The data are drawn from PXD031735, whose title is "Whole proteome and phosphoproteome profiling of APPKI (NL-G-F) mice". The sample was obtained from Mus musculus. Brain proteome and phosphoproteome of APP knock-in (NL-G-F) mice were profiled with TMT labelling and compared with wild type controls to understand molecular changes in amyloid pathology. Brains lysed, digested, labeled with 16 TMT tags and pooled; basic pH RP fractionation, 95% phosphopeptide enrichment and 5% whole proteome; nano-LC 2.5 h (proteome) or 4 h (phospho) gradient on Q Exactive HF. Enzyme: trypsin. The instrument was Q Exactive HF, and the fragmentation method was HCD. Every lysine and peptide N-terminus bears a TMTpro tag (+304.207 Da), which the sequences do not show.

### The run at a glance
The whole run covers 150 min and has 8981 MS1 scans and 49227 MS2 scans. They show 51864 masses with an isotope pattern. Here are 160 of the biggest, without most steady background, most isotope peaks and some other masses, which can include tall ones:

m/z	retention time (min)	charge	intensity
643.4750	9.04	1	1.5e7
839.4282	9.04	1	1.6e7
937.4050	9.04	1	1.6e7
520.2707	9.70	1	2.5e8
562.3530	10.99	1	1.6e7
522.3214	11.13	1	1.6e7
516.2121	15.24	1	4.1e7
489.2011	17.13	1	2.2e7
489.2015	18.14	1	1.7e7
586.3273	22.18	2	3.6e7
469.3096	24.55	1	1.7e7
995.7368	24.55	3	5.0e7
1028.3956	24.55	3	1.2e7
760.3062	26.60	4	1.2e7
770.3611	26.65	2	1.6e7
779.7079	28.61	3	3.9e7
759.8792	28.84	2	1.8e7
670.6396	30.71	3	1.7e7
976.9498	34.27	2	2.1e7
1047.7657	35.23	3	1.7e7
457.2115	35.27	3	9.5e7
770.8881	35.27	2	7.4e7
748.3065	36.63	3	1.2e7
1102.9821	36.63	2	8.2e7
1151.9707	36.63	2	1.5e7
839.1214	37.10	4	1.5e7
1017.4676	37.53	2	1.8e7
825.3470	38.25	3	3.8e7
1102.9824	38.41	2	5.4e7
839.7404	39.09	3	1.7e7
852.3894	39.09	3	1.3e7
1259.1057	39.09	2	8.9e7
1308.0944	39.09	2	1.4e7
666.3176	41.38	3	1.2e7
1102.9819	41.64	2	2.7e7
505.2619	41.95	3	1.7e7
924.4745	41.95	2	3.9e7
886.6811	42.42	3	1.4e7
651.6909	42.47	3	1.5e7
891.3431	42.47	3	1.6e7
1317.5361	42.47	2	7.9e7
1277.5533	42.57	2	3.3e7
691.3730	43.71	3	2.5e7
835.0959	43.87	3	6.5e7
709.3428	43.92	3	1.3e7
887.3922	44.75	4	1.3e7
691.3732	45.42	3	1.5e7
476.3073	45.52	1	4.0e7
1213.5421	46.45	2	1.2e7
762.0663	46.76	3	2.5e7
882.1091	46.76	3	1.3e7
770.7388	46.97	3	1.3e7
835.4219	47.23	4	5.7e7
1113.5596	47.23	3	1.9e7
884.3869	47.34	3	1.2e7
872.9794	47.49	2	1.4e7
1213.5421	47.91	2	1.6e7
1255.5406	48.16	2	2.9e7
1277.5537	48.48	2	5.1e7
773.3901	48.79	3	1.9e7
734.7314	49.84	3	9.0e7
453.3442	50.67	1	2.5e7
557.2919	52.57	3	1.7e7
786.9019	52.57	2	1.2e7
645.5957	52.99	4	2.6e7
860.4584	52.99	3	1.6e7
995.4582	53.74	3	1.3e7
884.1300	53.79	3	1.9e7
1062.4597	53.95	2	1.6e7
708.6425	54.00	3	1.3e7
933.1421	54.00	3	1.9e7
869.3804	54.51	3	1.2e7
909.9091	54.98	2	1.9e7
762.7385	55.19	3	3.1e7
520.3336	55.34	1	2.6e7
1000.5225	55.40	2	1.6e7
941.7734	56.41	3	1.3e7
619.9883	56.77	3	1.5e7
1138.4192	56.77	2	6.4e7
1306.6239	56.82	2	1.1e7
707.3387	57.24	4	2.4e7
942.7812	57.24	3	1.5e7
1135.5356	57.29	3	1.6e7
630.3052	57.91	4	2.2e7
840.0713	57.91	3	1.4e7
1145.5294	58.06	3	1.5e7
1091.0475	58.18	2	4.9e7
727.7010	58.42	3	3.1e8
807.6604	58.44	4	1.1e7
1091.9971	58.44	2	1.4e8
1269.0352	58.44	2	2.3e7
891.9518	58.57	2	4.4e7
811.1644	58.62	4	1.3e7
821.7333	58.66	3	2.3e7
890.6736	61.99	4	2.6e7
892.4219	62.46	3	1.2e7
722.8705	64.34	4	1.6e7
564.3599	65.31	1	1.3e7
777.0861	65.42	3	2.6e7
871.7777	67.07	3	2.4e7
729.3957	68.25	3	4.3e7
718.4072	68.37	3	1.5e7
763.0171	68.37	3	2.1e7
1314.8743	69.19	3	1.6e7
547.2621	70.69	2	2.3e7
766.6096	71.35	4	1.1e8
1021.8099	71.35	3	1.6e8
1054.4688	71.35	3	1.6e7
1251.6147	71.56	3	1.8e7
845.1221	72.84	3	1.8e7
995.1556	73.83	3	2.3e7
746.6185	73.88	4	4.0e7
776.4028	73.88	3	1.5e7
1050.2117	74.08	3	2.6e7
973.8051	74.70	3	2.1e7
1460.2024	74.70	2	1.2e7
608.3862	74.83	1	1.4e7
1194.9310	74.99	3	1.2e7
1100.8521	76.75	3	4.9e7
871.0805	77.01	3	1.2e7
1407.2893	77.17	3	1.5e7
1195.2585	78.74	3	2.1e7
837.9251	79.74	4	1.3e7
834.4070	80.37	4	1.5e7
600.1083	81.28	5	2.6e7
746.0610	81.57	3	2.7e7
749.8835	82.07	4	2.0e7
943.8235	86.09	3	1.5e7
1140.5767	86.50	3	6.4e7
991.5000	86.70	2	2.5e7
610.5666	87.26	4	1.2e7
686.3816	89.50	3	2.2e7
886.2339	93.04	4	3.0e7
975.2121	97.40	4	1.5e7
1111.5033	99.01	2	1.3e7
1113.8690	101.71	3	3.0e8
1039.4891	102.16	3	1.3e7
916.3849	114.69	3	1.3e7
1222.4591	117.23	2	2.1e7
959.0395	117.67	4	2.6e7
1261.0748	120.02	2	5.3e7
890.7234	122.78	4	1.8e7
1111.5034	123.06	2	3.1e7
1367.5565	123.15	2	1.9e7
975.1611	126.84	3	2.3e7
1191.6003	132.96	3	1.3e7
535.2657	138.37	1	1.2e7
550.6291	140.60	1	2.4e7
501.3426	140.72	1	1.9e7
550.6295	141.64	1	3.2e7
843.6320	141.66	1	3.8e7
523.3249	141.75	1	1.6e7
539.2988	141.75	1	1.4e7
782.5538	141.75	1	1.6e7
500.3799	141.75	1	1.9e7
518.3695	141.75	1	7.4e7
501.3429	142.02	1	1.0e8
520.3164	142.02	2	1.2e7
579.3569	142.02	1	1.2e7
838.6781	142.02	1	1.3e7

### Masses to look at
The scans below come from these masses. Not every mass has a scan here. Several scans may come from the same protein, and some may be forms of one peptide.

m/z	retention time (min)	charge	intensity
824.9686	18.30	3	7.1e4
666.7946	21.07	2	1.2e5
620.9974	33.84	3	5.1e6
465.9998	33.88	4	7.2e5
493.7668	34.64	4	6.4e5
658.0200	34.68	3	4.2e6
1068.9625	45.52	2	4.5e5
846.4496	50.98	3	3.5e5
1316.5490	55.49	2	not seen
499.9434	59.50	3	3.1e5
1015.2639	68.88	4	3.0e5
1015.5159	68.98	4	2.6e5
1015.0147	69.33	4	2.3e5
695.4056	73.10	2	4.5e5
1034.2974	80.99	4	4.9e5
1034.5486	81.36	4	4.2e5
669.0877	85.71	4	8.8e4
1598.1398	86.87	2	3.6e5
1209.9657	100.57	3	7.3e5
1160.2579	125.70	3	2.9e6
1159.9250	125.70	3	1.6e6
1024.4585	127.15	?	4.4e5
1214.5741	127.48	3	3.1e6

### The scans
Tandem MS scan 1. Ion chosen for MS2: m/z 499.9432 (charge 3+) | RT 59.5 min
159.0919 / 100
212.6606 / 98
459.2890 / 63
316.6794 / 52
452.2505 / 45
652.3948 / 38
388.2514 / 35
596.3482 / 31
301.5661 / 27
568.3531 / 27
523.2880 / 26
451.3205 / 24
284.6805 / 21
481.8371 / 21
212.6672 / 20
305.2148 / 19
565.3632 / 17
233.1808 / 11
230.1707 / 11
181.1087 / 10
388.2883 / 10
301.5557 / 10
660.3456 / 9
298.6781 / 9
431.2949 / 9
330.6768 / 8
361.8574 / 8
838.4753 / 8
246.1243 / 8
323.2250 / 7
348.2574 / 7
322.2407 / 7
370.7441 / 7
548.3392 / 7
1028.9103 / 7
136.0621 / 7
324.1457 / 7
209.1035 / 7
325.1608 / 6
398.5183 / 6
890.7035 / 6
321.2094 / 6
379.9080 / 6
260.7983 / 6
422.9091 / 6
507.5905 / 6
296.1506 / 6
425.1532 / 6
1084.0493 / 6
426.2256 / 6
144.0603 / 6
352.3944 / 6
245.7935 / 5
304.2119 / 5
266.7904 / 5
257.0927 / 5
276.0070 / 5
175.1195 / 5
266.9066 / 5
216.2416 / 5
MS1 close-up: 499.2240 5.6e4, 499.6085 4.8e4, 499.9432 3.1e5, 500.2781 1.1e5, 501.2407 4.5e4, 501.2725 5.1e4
Annotation: 451.32 = y1, 565.36 = y2, 652.39 = y3, 838.48 = y4, 452.25 = b1, 523.29 = b2, 660.35 = b3, 330.68 = b3^2, 548.34 = y2-17, 459.29 = b2-64, 596.35 = b3-64, 159.09 = W immonium, 305.21 = cleaved tag
Candidate peptides: {"M[+15.9949]AHWSNK": "99%"}
Source protein: Glutathione S-transferase Mu 1 (Gstm1, P10649)

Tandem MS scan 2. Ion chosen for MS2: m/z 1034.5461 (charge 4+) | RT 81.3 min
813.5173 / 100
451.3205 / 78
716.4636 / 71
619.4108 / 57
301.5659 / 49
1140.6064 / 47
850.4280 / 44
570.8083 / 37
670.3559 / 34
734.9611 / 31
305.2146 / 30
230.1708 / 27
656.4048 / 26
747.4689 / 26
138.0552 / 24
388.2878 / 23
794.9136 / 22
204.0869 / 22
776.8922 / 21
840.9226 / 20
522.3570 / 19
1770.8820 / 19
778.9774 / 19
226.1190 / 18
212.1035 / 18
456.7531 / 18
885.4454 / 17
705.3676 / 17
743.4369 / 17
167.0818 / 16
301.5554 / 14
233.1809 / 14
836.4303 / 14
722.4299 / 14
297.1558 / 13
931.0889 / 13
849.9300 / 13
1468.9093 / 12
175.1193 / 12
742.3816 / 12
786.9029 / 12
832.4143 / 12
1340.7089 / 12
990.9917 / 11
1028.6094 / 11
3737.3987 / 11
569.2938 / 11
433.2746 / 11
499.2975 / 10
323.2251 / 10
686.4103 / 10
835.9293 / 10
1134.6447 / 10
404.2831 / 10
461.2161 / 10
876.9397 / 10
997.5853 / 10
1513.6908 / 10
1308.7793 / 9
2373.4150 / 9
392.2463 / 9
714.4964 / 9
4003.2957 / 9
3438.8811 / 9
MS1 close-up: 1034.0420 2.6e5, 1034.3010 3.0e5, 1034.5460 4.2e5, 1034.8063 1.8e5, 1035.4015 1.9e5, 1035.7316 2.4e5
Annotation: 451.32 = y1, 522.36 = y2, 619.41 = y3, 716.46 = y4, 813.52 = y5, 456.75 = b5^2, 1140.61 = b7, 570.81 = b7^2, 670.36 = b9^2, 742.38 = b11^2, 849.93 = b13^2, 885.45 = b14^2, 990.99 = b16^2, 1468.91 = y9-98, 734.96 = y9-98^2, 776.89 = b12-18^2, 840.92 = b13-18^2, 876.94 = b14-17^2, 212.10 = internal PN, 297.16 = internal QAP, 305.21 = cleaved tag, 850.43 = b13^2 13C
Candidate peptides: {"REHANIDAQSGSQAPNPSTTISPGKS[+79.9663]PPPAK via the M+2 peak": "90%"}
Source protein: NAD-dependent protein deacetylase sirtuin-2 (Sirt2, Q8VDQ8)

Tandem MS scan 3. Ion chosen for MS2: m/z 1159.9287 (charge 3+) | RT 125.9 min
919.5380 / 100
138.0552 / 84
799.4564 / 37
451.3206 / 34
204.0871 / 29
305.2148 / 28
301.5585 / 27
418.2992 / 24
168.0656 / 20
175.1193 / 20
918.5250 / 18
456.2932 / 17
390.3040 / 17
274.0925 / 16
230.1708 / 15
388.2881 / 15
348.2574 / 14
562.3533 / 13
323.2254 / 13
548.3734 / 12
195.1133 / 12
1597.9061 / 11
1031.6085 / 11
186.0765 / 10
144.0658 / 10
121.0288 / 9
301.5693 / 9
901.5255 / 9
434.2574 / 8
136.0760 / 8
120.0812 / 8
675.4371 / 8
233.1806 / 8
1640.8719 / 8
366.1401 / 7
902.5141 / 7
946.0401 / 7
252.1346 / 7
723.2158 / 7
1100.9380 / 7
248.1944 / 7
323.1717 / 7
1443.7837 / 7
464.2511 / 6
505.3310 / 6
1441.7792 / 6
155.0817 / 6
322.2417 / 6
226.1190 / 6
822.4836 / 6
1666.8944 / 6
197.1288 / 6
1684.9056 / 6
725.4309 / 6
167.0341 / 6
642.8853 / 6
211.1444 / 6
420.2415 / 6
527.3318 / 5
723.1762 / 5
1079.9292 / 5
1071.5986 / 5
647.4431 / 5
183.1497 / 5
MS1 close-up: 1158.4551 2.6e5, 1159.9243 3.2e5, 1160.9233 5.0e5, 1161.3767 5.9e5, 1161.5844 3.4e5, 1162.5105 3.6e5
Annotation: 175.12 = y1, 456.29 = y4, 527.33 = y5, 725.43 = y7, 822.48 = y8, 919.54 = y9, 418.30 = b1, 505.33 = b2, 562.35 = b3, 675.44 = b4, 918.53 = b6, 1031.61 = b7, 642.89 = b9^2, 901.53 = y9-18, 902.51 = y9-17, 1684.91 = y17-98, 1597.91 = b12-98, 799.46 = b12-98^2, 946.04 = b15-98^2, 390.30 = a1, 647.44 = a4, 464.25 = internal PPPTA, 120.08 = F immonium, 305.21 = cleaved tag
Candidate peptides: {"LSGINEIPRPFS[+79.9663]PPVTSNTS[+79.9663]PPPTAPLAR": "80%", "LSGINEIPRPFS[+79.9663]PPVTS[+79.9663]NTSPPPTAPLAR": "10%"}
The fragments leave the site open.
Source protein: F-BAR domain only protein 2 (Fcho2, Q3UQN2)

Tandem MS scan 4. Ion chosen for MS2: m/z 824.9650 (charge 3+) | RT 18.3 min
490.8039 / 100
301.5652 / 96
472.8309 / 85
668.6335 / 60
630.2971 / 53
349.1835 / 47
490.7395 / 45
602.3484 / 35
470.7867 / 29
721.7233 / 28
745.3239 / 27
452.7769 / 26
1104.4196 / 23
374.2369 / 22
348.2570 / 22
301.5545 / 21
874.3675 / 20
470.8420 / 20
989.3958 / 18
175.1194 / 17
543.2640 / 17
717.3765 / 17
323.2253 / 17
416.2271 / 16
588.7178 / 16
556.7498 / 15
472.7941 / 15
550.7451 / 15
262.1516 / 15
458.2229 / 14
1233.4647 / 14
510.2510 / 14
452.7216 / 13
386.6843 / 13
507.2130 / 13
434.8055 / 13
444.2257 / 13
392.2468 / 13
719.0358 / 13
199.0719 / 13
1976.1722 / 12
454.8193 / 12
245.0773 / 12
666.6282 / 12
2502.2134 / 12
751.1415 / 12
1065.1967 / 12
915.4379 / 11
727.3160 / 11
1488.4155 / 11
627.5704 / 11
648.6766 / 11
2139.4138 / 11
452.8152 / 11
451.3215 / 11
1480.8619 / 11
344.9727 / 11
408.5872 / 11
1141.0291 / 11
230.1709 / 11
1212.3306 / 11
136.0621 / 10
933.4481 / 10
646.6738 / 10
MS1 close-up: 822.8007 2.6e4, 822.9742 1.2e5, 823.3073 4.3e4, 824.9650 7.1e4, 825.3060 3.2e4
Annotation: 175.12 = y1, 262.15 = y2, 349.18 = y3, 543.26 = y5, 630.30 = y6, 745.32 = y7, 874.37 = y8, 989.40 = y9, 1104.42 = y10, 1233.46 = y11, 727.32 = y7-18, 602.35 = b3-98, 717.38 = b4-98
Candidate peptides: {"S[+79.9663]LDDS[+79.9663]EEEDDEDSGHSSR": "99%"}
Source protein: Polycystin-2 (Pkd2, O35245)

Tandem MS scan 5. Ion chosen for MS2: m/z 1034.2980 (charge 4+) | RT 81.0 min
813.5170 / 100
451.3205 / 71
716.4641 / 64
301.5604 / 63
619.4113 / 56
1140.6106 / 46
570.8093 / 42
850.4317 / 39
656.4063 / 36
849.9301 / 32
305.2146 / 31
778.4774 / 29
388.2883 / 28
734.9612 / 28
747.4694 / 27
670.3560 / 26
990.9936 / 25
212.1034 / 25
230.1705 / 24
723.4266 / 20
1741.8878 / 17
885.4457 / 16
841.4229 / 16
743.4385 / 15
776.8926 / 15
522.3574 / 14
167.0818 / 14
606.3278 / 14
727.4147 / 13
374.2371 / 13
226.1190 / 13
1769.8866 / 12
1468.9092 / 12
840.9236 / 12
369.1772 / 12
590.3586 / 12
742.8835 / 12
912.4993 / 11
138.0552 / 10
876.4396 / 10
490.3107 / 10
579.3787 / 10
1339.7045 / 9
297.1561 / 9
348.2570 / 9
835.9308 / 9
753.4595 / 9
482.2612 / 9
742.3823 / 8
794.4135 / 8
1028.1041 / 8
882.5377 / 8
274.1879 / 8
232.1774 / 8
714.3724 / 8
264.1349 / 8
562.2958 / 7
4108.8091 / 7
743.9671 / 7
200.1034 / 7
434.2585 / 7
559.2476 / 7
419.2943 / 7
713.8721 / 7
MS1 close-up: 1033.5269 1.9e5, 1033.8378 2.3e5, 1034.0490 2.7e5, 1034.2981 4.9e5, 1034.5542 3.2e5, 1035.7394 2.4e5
Annotation: 451.32 = y1, 522.36 = y2, 619.41 = y3, 716.46 = y4, 813.52 = y5, 590.36 = b2, 727.41 = b3, 912.50 = b5, 1140.61 = b7, 570.81 = b7^2, 606.33 = b8^2, 1339.70 = b9, 670.36 = b9^2, 713.87 = b10^2, 742.38 = b11^2, 849.93 = b13^2, 1769.89 = b14, 885.45 = b14^2, 990.99 = b16^2, 882.54 = y6-98, 1468.91 = y9-98, 734.96 = y9-98^2, 778.48 = y10-98^2, 1028.10 = y15-98^2, 562.30 = b7-17^2, 776.89 = b12-18^2, 840.92 = b13-18^2, 841.42 = b13-17^2, 876.44 = b14-18^2, 1741.89 = a14, 200.10 = internal AQ, 212.10 = internal PN, 297.16 = internal QAP, 794.41 = internal KS[+79.9663]PP, 305.21 = cleaved tag, 714.37 = b10^2 13C, 742.88 = b11^2 13C, 850.43 = b13^2 13C
Candidate peptides: {"REHANIDAQSGSQAPNPSTTISPGKS[+79.9663]PPPAK via the M+1 peak": "98%"}
Source protein: NAD-dependent protein deacetylase sirtuin-2 (Sirt2, Q8VDQ8)

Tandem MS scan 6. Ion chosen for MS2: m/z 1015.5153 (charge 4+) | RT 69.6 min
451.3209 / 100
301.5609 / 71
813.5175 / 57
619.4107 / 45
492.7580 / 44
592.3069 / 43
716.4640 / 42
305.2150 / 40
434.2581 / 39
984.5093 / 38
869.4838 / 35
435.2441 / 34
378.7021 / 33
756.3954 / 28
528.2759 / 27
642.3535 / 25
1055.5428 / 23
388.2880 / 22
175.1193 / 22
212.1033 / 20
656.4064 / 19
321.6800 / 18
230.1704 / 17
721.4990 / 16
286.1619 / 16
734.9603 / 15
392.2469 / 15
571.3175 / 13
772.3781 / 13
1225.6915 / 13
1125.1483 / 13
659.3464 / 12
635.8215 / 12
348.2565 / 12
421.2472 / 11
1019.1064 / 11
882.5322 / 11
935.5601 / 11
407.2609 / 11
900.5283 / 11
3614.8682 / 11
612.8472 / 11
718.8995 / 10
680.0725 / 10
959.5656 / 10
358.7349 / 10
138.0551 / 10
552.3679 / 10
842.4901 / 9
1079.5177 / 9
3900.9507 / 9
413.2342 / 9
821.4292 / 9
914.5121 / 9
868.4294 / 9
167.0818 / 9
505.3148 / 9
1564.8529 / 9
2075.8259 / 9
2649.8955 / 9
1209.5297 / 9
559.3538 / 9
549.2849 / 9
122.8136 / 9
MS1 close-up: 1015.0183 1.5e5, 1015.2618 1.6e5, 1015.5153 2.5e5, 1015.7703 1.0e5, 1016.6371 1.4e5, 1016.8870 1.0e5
Annotation: 451.32 = y1, 619.41 = y3, 716.46 = y4, 358.73 = y4^2, 813.52 = y5, 407.26 = y5^2, 434.26 = b1, 571.32 = b2, 286.16 = b2^2, 642.35 = b3, 321.68 = b3^2, 756.40 = b4, 378.70 = b4^2, 869.48 = b5, 435.24 = b5^2, 984.51 = b6, 492.76 = b6^2, 1055.54 = b7, 528.28 = b7^2, 592.31 = b8^2, 635.82 = b9^2, 882.53 = y6-98, 734.96 = y9-98^2, 212.10 = internal PN, 305.22 = cleaved tag
Candidate peptides: {"EHANIDAQSGSQAPNPSTTIS[+79.9663]PGKS[+79.9663]PPPAK via the M+2 peak": "45%", "EHANIDAQSGS[+79.9663]QAPNPSTTISPGKS[+79.9663]PPPAK via the M+2 peak": "20%", "EHANIDAQSGSQAPNPS[+79.9663]TTISPGKS[+79.9663]PPPAK via the M+2 peak": "10%", "EHANIDAQSGSQAPNPSTT[+79.9663]ISPGKS[+79.9663]PPPAK via the M+2 peak": "10%"}
The fragments leave the site open.
Source protein: NAD-dependent protein deacetylase sirtuin-2 (Sirt2, Q8VDQ8)

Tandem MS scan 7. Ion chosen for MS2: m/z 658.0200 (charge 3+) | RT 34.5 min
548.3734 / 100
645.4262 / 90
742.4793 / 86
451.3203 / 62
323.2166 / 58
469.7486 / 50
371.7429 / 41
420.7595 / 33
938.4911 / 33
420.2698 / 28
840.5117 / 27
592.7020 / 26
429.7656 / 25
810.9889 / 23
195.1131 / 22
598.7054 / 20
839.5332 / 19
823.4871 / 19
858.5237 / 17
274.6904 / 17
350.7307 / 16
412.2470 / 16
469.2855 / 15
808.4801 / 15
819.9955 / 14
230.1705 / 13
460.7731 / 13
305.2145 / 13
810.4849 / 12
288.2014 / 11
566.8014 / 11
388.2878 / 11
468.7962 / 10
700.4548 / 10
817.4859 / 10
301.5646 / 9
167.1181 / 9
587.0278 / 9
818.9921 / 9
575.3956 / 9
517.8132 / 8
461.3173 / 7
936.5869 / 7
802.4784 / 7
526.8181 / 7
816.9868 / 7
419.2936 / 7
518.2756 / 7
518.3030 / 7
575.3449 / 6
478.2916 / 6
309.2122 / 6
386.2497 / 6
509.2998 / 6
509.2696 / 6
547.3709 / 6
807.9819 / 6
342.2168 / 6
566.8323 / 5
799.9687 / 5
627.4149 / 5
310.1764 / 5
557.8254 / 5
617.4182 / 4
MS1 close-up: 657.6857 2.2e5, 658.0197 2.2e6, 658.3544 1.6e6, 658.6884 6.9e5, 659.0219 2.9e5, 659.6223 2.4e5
Annotation: 451.32 = y1, 548.37 = y2, 274.69 = y2^2, 645.43 = y3, 323.22 = y3^2, 742.48 = y4, 371.74 = y4^2, 839.53 = y5, 420.27 = y5^2, 936.59 = y6, 468.80 = y6^2, 461.32 = b1, 617.42 = b2, 309.21 = b2^2, 627.41 = y3-18, 700.45 = b3-98, 350.73 = b3-98^2, 386.25 = b4-98^2, 938.49 = b5-98, 469.75 = b5-98^2, 518.28 = b6-98^2, 566.80 = b7-98^2, 167.12 = internal PP-28, 195.11 = internal PP, 305.21 = cleaved tag
Candidate peptides: {"RRT[+79.9663]AS[+79.9663]PPPPPK": "99%"}
Source protein: Serine/arginine repetitive matrix protein 1 (Srrm1, Q52KI8)

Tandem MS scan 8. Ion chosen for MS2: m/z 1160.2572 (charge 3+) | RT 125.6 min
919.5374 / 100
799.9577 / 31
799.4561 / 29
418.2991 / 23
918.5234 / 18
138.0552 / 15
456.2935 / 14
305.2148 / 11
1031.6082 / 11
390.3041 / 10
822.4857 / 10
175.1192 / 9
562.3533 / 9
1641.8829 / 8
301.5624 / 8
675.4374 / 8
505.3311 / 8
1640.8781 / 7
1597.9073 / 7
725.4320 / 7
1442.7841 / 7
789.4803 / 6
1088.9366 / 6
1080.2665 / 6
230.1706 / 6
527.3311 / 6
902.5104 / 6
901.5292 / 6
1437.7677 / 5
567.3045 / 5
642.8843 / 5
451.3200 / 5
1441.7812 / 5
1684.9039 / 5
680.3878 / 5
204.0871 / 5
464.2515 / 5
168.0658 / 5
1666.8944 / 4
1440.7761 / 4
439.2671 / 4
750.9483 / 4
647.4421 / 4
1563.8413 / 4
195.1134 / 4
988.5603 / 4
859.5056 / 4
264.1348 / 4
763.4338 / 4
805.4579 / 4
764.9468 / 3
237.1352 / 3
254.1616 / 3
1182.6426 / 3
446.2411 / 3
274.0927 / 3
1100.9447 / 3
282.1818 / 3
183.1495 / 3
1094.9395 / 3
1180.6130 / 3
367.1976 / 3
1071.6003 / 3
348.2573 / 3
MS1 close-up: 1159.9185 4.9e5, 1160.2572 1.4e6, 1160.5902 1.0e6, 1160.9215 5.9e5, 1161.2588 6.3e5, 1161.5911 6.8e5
Annotation: 175.12 = y1, 456.29 = y4, 527.33 = y5, 725.43 = y7, 822.49 = y8, 919.54 = y9, 418.30 = b1, 505.33 = b2, 562.35 = b3, 675.44 = b4, 789.48 = b5, 918.52 = b6, 1031.61 = b7, 642.88 = b9^2, 764.95 = b11^2, 439.27 = y4-17, 805.46 = y8-17, 901.53 = y9-18, 902.51 = y9-17, 988.56 = y10-98, 1684.90 = y17-98, 1597.91 = b12-98, 799.46 = b12-98^2, 390.30 = a1, 647.44 = a4, 195.11 = internal PP, 254.16 = internal PR, 282.18 = internal APL, 367.20 = internal PPTA, 464.25 = internal PPPTA, 305.21 = cleaved tag, 799.96 = b12-98^2 13C
Candidate peptides: {"LSGINEIPRPFS[+79.9663]PPVTSNTS[+79.9663]PPPTAPLAR via the M+1 peak": "90%"}
Source protein: F-BAR domain only protein 2 (Fcho2, Q3UQN2)

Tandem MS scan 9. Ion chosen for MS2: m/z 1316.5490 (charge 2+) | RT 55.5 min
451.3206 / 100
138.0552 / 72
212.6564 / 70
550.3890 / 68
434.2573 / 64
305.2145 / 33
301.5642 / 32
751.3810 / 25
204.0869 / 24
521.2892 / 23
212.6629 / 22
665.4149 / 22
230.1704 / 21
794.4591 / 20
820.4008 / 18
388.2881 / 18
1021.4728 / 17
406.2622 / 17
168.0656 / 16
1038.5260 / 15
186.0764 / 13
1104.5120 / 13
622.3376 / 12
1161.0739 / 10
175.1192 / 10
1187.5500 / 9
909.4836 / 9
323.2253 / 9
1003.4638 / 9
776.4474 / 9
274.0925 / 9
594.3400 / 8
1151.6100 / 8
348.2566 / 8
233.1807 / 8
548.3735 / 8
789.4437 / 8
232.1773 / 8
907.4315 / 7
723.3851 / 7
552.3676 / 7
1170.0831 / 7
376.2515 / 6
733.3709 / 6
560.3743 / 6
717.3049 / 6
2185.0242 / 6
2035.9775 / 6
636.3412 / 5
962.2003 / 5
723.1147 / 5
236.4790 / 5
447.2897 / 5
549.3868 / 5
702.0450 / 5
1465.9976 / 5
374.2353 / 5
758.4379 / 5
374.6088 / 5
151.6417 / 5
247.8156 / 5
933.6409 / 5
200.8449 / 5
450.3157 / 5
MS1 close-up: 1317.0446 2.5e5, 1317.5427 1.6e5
Annotation: 451.32 = y1, 550.39 = y2, 665.41 = y3, 794.46 = y4, 909.48 = y5, 1038.53 = y6, 1151.61 = y7, 434.26 = b1, 521.29 = b2, 622.34 = b3, 751.38 = b4, 776.45 = y4-18, 733.37 = b4-18, 820.40 = b5-98, 907.43 = b6-98, 1021.47 = b7-98, 406.26 = a1, 594.34 = a3, 723.39 = a4, 305.21 = cleaved tag
Candidate peptides: {"ESTES[+79.9663]SNT[+79.9663]T[+79.9663]IEDEDVK": "60%", "ESTESS[+79.9663]NT[+79.9663]T[+79.9663]IEDEDVK": "35%"}
The fragments leave the site open.
Source protein: Calcium/calmodulin-dependent protein kinase type II subunit delta (Camk2d, Q6PHZ2)

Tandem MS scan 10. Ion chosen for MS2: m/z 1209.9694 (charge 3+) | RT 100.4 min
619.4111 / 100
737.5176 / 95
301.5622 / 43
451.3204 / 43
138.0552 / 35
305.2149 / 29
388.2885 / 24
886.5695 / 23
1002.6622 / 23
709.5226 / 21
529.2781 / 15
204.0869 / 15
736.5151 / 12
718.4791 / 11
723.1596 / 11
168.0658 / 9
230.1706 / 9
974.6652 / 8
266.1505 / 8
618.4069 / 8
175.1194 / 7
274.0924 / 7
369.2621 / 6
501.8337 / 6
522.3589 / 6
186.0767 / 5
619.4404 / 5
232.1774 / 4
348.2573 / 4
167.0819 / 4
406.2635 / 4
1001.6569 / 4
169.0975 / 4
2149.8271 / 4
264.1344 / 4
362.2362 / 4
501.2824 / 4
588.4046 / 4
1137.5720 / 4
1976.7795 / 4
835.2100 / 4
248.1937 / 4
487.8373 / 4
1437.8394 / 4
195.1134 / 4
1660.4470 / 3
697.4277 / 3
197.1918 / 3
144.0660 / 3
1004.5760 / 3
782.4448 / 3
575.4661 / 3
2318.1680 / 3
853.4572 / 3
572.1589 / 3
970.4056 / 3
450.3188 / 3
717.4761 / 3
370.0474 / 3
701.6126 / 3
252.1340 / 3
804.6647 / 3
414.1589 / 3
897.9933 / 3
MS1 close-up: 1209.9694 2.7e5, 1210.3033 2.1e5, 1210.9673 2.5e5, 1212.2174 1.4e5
Annotation: 451.32 = y1, 522.36 = y2, 619.41 = y3, 718.48 = y4, 886.57 = y6, 737.52 = b1, 369.26 = b1^2, 1002.66 = b4, 501.83 = b4^2, 709.52 = a1, 974.67 = a4, 169.10 = internal PA, 195.11 = internal PP, 266.15 = internal PPA, 305.21 = cleaved tag
Candidate peptides: {"KPPAPPS[+79.9663]PVQSQSPSTNWS[+79.9663]PAVPAK": "25%", "KPPAPPSPVQSQS[+79.9663]PSTNWS[+79.9663]PAVPAK": "25%", "KPPAPPS[+79.9663]PVQSQS[+79.9663]PSTNWSPAVPAK": "10%", "KPPAPPSPVQS[+79.9663]QSPSTNWS[+79.9663]PAVPAK": "5%"}
The fragments leave the site open.
Source protein: Serine/arginine repetitive matrix protein 1 (Srrm1, Q52KI8), if the peptide is right

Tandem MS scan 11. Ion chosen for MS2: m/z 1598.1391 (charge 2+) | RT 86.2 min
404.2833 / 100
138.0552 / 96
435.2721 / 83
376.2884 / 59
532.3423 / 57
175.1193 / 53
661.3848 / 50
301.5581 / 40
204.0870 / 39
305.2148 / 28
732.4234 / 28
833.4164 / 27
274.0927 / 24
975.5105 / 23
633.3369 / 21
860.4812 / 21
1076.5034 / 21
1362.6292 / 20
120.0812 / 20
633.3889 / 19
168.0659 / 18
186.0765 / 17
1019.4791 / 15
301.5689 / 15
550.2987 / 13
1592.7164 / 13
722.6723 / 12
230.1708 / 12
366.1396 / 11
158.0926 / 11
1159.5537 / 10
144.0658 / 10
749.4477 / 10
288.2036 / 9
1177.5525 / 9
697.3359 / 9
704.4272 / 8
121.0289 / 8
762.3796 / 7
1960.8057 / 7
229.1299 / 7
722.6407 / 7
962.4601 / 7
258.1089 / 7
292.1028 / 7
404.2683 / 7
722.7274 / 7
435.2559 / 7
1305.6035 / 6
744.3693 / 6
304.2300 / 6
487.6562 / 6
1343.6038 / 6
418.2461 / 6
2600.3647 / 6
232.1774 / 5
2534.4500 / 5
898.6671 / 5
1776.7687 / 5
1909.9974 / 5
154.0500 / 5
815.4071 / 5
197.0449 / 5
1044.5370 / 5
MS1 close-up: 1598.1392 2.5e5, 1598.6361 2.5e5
Annotation: 175.12 = y1, 288.20 = y2, 435.27 = y3, 550.30 = y4, 697.34 = y5, 404.28 = b1, 532.34 = b2, 661.38 = b3, 732.42 = b4, 860.48 = b5, 975.51 = b6, 158.09 = y1-17, 418.25 = y3-17, 633.34 = y5-64, 762.38 = y6-64, 833.42 = y7-64, 962.46 = y8-64, 1019.48 = y9-64, 1076.50 = y10-64, 1177.55 = y11-64, 1305.60 = y13-64, 1362.63 = y14-64, 1044.54 = b7-18, 1159.55 = b8-18, 376.29 = a1, 633.39 = a3, 704.43 = a4, 258.11 = internal QE, 120.08 = F immonium, 305.21 = cleaved tag
Candidate peptides: {"VQEAQDSDS[+79.9663]DT[+79.9663]EGGATGGEAEM[+15.9949]DFLR": "25%", "VQEAQDSDS[+79.9663]DTEGGAT[+79.9663]GGEAEM[+15.9949]DFLR": "20%", "VQEAQDSDSDT[+79.9663]EGGAT[+79.9663]GGEAEM[+15.9949]DFLR": "15%", "VQEAQDS[+79.9663]DS[+79.9663]DTEGGATGGEAEM[+15.9949]DFLR": "10%"}
The fragments leave the site open.
Source protein: NAD-dependent protein deacetylase sirtuin-2 (Sirt2, Q8VDQ8), if the peptide is right

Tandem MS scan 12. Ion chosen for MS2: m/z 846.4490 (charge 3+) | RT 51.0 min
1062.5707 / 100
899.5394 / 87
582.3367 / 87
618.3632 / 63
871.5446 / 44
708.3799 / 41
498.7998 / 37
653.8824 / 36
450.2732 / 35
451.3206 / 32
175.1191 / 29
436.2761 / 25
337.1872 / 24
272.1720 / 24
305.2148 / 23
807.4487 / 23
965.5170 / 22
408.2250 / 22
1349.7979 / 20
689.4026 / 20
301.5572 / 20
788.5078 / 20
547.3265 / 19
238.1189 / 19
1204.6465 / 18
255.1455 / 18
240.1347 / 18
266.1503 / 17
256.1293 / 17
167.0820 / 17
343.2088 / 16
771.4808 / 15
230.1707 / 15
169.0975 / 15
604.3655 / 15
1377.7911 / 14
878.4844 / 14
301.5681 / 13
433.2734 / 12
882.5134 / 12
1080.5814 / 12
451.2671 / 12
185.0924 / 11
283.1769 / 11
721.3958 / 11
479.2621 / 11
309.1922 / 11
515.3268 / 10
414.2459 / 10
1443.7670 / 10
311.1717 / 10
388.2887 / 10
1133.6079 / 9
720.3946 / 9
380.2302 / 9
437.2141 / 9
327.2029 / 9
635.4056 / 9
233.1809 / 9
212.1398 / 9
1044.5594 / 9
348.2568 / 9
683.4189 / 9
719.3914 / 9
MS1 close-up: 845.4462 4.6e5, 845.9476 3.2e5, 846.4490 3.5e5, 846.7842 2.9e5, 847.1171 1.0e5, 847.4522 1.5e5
Annotation: 175.12 = y1, 272.17 = y2, 343.21 = y3, 414.25 = y4, 582.34 = y6, 771.48 = b5, 899.54 = b6, 450.27 = b6^2, 498.80 = b7^2, 547.33 = b8^2, 618.36 = b10^2, 653.88 = b11^2, 1377.79 = b12, 689.40 = b12^2, 255.15 = y2-17, 708.38 = y8-98, 807.45 = y9-98, 878.48 = y10-98, 965.52 = y11-98, 1204.65 = y14-98, 1443.77 = y17-98, 515.33 = b2-17, 683.42 = b4-17, 882.51 = b6-17, 871.54 = a6, 1349.80 = a12, 167.08 = internal PS-18, 169.10 = internal AP, 185.09 = internal PS, 238.12 = internal APS-18, 240.13 = internal APA, 256.13 = internal APS, 266.15 = internal PPA, 311.17 = internal APAA, 337.19 = internal PPAA, 408.23 = internal PPAAA, 479.26 = internal PPAAAA, 305.21 = cleaved tag
Candidate peptides: {"RAPAAQPPAAAAPSAVGS[+79.9663]PAAAPR": "99%"}
Source protein: Coiled-coil-helix-coiled-coil-helix domain-containing protein 2 (Chchd2, Q9D1L0)

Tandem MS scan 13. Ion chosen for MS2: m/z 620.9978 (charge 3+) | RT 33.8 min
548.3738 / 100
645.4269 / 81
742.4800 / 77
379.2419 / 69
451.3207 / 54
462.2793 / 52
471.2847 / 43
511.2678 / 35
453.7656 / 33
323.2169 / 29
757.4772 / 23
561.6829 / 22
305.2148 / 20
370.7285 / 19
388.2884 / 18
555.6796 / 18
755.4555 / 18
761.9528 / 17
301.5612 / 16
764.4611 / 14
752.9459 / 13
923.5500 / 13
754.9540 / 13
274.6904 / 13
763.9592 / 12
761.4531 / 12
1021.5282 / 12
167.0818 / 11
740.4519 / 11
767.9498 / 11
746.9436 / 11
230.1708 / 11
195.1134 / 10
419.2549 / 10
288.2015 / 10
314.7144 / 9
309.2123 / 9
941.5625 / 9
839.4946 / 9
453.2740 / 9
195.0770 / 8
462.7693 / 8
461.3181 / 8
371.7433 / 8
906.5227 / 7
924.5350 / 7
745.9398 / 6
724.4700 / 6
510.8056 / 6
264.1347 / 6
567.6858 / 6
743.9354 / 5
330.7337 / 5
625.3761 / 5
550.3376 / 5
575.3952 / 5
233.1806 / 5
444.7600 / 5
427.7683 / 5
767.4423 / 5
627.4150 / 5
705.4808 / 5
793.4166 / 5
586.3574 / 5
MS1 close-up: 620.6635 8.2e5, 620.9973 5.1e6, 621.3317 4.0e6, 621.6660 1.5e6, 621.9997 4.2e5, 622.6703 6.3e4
Annotation: 451.32 = y1, 548.37 = y2, 274.69 = y2^2, 645.43 = y3, 323.22 = y3^2, 742.48 = y4, 371.74 = y4^2, 461.32 = b1, 309.21 = b2^2, 627.42 = y3-18, 724.47 = y4-18, 757.48 = b4-98, 379.24 = b4-98^2, 427.77 = b5-98^2, 1021.53 = b6-98, 511.27 = b6-98^2, 195.11 = internal PP, 305.21 = cleaved tag
Candidate peptides: {"RRAS[+79.9663]PS[+79.9663]PPPK": "99%"}
Source protein: Serine/arginine repetitive matrix protein 1 (Srrm1, Q52KI8)

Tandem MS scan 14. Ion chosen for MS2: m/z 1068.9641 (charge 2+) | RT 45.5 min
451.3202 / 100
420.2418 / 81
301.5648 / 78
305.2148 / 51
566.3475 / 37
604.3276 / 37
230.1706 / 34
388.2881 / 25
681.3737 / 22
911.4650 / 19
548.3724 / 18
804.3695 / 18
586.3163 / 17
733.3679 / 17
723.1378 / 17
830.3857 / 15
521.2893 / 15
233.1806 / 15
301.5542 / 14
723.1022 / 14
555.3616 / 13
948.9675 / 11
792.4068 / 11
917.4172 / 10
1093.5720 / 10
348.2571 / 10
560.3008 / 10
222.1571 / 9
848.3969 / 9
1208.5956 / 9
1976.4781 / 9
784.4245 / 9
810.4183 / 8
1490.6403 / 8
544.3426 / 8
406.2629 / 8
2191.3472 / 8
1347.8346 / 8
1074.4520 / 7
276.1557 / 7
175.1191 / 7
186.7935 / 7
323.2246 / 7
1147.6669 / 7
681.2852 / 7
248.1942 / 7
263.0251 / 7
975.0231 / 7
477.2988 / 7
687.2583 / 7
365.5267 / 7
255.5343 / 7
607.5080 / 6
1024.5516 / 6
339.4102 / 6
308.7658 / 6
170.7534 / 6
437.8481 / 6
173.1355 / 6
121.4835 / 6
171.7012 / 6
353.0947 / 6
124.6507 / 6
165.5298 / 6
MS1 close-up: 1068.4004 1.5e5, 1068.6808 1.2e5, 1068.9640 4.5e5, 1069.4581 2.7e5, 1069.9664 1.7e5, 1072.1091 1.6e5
Annotation: 451.32 = y1, 566.35 = y2, 681.37 = y3, 810.42 = y4, 911.47 = y5, 1024.55 = y6, 420.24 = b1, 521.29 = b2, 792.41 = y4-18, 1093.57 = y7-98, 1208.60 = y8-98, 604.33 = b3-98, 733.37 = b4-98, 848.40 = b5-98, 305.21 = cleaved tag
Candidate peptides: {"DTT[+79.9663]EDS[+79.9663]ITEDDK": "99%"}
Source protein: Overexpressed in colon carcinoma 1 protein homolog (P0C913)

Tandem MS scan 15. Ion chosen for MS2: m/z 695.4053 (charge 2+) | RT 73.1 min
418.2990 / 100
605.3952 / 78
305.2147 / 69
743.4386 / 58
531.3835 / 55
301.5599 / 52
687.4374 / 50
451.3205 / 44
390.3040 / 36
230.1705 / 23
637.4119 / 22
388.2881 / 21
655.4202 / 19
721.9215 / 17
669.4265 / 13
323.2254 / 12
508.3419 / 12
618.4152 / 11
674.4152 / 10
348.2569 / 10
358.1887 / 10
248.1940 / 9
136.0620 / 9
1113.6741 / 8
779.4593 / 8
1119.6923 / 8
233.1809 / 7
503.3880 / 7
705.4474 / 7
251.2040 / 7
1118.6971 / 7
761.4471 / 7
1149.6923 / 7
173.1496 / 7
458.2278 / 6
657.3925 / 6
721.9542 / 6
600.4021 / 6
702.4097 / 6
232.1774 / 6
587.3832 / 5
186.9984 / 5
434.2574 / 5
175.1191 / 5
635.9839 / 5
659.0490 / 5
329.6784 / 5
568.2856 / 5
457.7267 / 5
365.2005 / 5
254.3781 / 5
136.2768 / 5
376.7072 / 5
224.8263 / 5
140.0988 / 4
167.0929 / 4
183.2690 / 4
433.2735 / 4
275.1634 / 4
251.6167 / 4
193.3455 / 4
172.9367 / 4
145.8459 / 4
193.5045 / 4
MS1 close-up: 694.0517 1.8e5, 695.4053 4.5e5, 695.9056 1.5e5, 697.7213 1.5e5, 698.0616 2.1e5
Annotation: 451.32 = y1, 508.34 = y2, 605.40 = y3, 418.30 = b1, 531.38 = b2, 618.42 = b3, 587.38 = y3-18, 674.42 = y4-98, 761.45 = y5-98, 600.40 = b3-18, 687.44 = b4-98, 390.30 = a1, 503.39 = a2, 305.21 = cleaved tag
Candidate peptides: {"LLSS[+79.9663]PGK": "99%"}
Source protein: Electroneutral sodium bicarbonate exchanger 1 (Slc4a8, Q8JZR6)

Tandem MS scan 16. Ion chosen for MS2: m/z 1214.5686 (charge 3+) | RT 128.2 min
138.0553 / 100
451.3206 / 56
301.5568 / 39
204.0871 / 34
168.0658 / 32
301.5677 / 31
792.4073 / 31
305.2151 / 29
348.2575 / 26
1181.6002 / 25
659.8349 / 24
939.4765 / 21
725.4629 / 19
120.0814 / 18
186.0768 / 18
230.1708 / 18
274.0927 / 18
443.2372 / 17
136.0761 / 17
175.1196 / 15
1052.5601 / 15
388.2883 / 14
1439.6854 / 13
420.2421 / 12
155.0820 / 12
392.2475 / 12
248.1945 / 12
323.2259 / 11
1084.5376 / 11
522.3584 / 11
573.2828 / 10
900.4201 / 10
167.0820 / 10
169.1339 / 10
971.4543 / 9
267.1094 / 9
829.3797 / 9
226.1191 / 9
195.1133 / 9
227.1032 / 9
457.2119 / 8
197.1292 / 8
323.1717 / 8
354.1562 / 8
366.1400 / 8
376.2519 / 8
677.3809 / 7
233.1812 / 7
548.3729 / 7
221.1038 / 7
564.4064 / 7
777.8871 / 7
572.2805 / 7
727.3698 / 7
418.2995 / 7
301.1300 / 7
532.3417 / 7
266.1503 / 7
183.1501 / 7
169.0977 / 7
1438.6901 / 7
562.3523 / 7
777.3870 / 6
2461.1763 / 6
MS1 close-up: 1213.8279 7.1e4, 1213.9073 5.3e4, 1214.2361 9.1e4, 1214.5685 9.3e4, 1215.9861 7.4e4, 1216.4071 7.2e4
Annotation: 175.12 = y1, 443.24 = y5, 572.28 = y6, 829.38 = y9, 900.42 = y10, 971.45 = y11, 1084.54 = y12, 1438.69 = y15, 420.24 = b1, 677.38 = b4, 792.41 = b5, 939.48 = b6, 1052.56 = b7, 1181.60 = b8, 659.83 = b9^2, 392.25 = a1, 120.08 = F immonium, 136.08 = Y immonium, 305.22 = cleaved tag, 573.28 = y6 13C, 1439.69 = y15 13C
Candidate peptides: {"DSLGDFIEHY[+79.9663]AQLGPSSPEQLAAGAEEGGGPR via the M+2 peak": "35%", "DSLGDFIEHYAQLGPSS[+79.9663]PEQLAAGAEEGGGPR via the M+2 peak": "20%", "DSLGDFIEHY[+79.9663]AQLGPSSPEQ[+0.9840]LAAGAEEGGGPR via the M+1 peak": "15%", "DSLGDFIEHY[+79.9663]AQ[+0.9840]LGPSSPEQLAAGAEEGGGPR via the M+1 peak": "15%"}
Source protein: Transcriptional regulator protein Pur-beta (Purb, O35295)

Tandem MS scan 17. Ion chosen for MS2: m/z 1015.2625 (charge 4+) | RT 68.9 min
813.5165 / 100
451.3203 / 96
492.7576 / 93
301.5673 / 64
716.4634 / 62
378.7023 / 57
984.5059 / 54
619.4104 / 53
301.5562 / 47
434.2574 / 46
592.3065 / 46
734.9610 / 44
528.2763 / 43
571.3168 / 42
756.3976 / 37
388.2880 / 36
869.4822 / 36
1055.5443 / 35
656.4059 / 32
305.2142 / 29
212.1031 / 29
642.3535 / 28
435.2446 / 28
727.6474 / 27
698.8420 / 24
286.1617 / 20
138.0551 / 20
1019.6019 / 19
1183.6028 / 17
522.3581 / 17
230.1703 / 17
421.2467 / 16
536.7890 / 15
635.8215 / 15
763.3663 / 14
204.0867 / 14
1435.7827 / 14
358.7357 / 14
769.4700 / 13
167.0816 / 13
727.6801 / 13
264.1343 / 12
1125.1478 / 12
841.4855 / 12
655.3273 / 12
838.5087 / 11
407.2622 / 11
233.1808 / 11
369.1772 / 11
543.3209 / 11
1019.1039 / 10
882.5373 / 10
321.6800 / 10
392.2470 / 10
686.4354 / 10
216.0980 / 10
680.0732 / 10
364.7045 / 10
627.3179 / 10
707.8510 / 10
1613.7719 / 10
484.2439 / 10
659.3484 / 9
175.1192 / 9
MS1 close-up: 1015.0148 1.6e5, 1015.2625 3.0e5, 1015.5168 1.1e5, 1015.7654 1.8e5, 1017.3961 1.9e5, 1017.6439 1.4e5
Annotation: 451.32 = y1, 522.36 = y2, 619.41 = y3, 716.46 = y4, 358.74 = y4^2, 813.52 = y5, 407.26 = y5^2, 434.26 = b1, 571.32 = b2, 286.16 = b2^2, 642.35 = b3, 321.68 = b3^2, 756.40 = b4, 378.70 = b4^2, 869.48 = b5, 435.24 = b5^2, 984.51 = b6, 492.76 = b6^2, 1055.54 = b7, 528.28 = b7^2, 1183.60 = b8, 592.31 = b8^2, 635.82 = b9^2, 707.85 = b11^2, 1613.77 = b13, 882.54 = y6-98, 686.44 = y8-98^2, 734.96 = y9-98^2, 484.24 = b6-17^2, 655.33 = b10-18^2, 698.84 = b11-18^2, 763.37 = b12-17^2, 543.32 = a2, 841.49 = a5, 212.10 = internal PN, 216.10 = internal QS, 305.21 = cleaved tag
Candidate peptides: {"EHANIDAQSGSQAPNPSTTIS[+79.9663]PGKS[+79.9663]PPPAK via the M+1 peak": "45%", "EHANIDAQSGS[+79.9663]QAPNPSTTISPGKS[+79.9663]PPPAK via the M+1 peak": "25%", "EHANIDAQSGSQAPNPS[+79.9663]TTISPGKS[+79.9663]PPPAK via the M+1 peak": "10%", "EHANIDAQSGSQAPNPSTT[+79.9663]ISPGKS[+79.9663]PPPAK via the M+1 peak": "5%"}
The fragments leave the site open.
Source protein: NAD-dependent protein deacetylase sirtuin-2 (Sirt2, Q8VDQ8)

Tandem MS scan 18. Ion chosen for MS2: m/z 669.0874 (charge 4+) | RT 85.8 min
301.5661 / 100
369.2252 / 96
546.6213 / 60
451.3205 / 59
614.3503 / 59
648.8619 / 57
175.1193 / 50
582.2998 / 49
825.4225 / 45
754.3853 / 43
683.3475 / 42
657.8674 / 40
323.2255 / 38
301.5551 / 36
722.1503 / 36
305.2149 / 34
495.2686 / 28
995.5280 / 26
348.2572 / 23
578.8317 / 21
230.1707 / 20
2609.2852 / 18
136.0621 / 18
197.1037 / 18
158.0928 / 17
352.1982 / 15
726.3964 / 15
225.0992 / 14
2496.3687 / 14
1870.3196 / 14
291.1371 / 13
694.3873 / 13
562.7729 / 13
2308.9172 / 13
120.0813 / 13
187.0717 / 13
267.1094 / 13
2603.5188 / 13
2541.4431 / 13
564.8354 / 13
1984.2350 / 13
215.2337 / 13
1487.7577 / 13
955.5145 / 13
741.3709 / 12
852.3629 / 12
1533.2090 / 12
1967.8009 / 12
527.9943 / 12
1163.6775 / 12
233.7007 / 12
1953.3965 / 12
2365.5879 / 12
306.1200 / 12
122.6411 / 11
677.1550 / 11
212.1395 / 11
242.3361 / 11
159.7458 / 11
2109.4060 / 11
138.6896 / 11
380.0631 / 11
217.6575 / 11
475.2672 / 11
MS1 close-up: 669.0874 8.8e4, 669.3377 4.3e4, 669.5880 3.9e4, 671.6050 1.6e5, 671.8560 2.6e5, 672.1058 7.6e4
Annotation: 175.12 = y1, 369.23 = y3, 852.36 = y8, 578.83 = b7^2, 614.35 = b8^2, 657.87 = b9^2, 726.40 = b10^2, 546.62 = b12^3, 158.09 = y1-17, 352.20 = y3-17, 495.27 = y5-98, 582.30 = y6-98, 683.35 = y7-98, 754.39 = y8-98, 825.42 = y9-98, 995.53 = y11-98, 648.86 = b9-18^2, 187.07 = internal EG, 197.10 = internal SH-28, 225.10 = internal SH, 267.11 = internal HE, 305.21 = cleaved tag
Candidate peptides: {"YRPLHNAASHEGLAATSGS[+79.9663]PPR": "98%"}
Source protein: Sterile alpha motif domain-containing protein 14 (Samd14, Q8K070)

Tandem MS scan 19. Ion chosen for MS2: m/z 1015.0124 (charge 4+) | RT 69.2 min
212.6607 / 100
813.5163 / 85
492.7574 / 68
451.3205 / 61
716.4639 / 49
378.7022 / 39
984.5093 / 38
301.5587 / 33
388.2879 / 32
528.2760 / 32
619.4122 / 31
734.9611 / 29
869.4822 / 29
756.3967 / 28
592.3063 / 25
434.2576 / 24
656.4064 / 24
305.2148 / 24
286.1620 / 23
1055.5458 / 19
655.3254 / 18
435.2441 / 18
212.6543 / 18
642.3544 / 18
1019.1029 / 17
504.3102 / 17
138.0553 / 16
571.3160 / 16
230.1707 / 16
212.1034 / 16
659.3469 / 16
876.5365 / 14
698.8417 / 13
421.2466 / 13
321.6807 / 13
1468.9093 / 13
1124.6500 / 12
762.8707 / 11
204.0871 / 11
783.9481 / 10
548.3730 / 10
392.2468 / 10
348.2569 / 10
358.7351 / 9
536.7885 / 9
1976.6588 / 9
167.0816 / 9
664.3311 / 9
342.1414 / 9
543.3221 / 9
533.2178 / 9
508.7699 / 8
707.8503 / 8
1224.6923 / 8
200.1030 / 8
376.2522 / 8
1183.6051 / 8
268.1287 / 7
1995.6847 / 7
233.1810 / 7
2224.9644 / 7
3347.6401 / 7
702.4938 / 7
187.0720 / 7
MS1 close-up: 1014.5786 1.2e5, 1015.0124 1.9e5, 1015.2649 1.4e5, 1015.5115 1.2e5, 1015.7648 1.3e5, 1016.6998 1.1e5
Annotation: 451.32 = y1, 619.41 = y3, 716.46 = y4, 358.74 = y4^2, 813.52 = y5, 783.95 = y9^2, 434.26 = b1, 571.32 = b2, 286.16 = b2^2, 642.35 = b3, 321.68 = b3^2, 756.40 = b4, 378.70 = b4^2, 869.48 = b5, 435.24 = b5^2, 984.51 = b6, 492.76 = b6^2, 1055.55 = b7, 528.28 = b7^2, 1183.61 = b8, 592.31 = b8^2, 664.33 = b10^2, 1468.91 = y9-98, 734.96 = y9-98^2, 655.33 = b10-18^2, 698.84 = b11-98^2, 762.87 = b12-98^2, 543.32 = a2, 187.07 = internal DA, 200.10 = internal AQ, 212.10 = internal PN, 305.21 = cleaved tag
Candidate peptides: {"EHANIDAQSGS[+79.9663]QAPNPSTTISPGKS[+79.9663]PPPAK": "50%", "EHANIDAQSGSQAPNPSTTIS[+79.9663]PGKS[+79.9663]PPPAK": "20%", "EHANIDAQS[+79.9663]GSQAPNPSTTISPGKS[+79.9663]PPPAK": "20%"}
The fragments leave the site open.
Source protein: NAD-dependent protein deacetylase sirtuin-2 (Sirt2, Q8VDQ8)

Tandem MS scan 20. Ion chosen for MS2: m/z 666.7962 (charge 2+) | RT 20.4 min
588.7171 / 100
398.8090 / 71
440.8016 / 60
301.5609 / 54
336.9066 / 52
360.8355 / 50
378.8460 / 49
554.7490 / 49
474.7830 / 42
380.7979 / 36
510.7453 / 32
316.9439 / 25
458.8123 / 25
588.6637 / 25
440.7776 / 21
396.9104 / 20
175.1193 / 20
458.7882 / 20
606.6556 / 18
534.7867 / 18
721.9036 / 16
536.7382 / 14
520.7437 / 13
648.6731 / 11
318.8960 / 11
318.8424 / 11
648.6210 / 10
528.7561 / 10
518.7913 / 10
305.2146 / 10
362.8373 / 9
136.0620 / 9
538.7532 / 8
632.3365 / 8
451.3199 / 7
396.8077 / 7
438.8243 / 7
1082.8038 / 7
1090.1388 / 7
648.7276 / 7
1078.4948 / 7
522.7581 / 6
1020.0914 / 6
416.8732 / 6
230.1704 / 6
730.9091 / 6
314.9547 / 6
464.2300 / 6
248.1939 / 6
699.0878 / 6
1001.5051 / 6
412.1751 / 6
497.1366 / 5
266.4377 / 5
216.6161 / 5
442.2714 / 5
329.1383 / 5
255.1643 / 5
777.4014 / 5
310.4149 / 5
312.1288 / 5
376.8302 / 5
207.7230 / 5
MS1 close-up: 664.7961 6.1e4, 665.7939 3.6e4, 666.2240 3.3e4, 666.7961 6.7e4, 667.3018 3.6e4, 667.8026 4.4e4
Annotation: no assignments
Candidate peptides: unassigned

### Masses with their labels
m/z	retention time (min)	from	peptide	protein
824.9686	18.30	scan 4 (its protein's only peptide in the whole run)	S[+79.9663]LDDS[+79.9663]EEEDDEDSGHSSR	Pkd2 (rests on one peptide)
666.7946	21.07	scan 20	no label	-
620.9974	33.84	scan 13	RRAS[+79.9663]PS[+79.9663]PPPK	Srrm1
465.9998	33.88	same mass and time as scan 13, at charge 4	RRAS[+79.9663]PS[+79.9663]PPPK	Srrm1
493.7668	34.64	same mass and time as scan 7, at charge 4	RRT[+79.9663]AS[+79.9663]PPPPPK	Srrm1
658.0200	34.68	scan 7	RRT[+79.9663]AS[+79.9663]PPPPPK	Srrm1
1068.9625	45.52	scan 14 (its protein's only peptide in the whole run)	DTT[+79.9663]EDS[+79.9663]ITEDDK	Overexpressed in colon carcinoma 1 protein homolog (P0C913) (rests on one peptide)
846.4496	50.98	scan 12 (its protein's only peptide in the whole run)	RAPAAQPPAAAAPSAVGS[+79.9663]PAAAPR	Chchd2 (rests on one peptide)
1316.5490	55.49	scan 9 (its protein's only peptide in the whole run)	ESTES[+79.9663]SNT[+79.9663]T[+79.9663]IEDEDVK (site uncertain)	Camk2d (rests on one peptide)
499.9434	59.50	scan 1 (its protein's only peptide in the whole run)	M[+15.9949]AHWSNK	Gstm1 (rests on one peptide)
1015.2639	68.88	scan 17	EHANIDAQSGSQAPNPSTTIS[+79.9663]PGKS[+79.9663]PPPAK via the M+1 peak (site uncertain)	Sirt2
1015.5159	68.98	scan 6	EHANIDAQSGSQAPNPSTTIS[+79.9663]PGKS[+79.9663]PPPAK via the M+2 peak (site uncertain)	Sirt2
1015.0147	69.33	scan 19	EHANIDAQSGS[+79.9663]QAPNPSTTISPGKS[+79.9663]PPPAK (site uncertain)	Sirt2
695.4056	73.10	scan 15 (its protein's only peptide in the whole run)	LLSS[+79.9663]PGK	Slc4a8 (rests on one peptide)
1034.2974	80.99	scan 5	REHANIDAQSGSQAPNPSTTISPGKS[+79.9663]PPPAK via the M+1 peak	Sirt2
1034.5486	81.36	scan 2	REHANIDAQSGSQAPNPSTTISPGKS[+79.9663]PPPAK via the M+2 peak	Sirt2
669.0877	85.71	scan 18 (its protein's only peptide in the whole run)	YRPLHNAASHEGLAATSGS[+79.9663]PPR	Samd14 (rests on one peptide)
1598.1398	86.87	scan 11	VQEAQDSDS[+79.9663]DT[+79.9663]EGGATGGEAEM[+15.9949]DFLR (only a guess)	Sirt2, if the peptide is right
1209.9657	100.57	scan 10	KPPAPPS[+79.9663]PVQSQSPSTNWS[+79.9663]PAVPAK (only a guess)	Srrm1, if the peptide is right
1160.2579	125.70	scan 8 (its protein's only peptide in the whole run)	LSGINEIPRPFS[+79.9663]PPVTSNTS[+79.9663]PPPTAPLAR via the M+1 peak	Fcho2 (rests on one peptide)
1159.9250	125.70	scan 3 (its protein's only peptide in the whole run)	LSGINEIPRPFS[+79.9663]PPVTSNTS[+79.9663]PPPTAPLAR (site uncertain)	Fcho2 (rests on one peptide)
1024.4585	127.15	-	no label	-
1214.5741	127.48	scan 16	DSLGDFIEHY[+79.9663]AQLGPSSPEQLAAGAEEGGGPR via the M+2 peak (modification uncertain)	Purb

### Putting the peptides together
- Scans 2, 5, 6, 17 and 19: 2 peptides of NAD-dependent protein deacetylase sirtuin-2 (Sirt2, Q8VDQ8). These scans cover residues 347-377 of its 389 residues. Scan 11 may belong here too.
- Scans 7 and 13: 2 peptides of Serine/arginine repetitive matrix protein 1 (Srrm1, Q52KI8). These scans cover residues 631-651 of its 946 residues. Scan 10 may belong here too.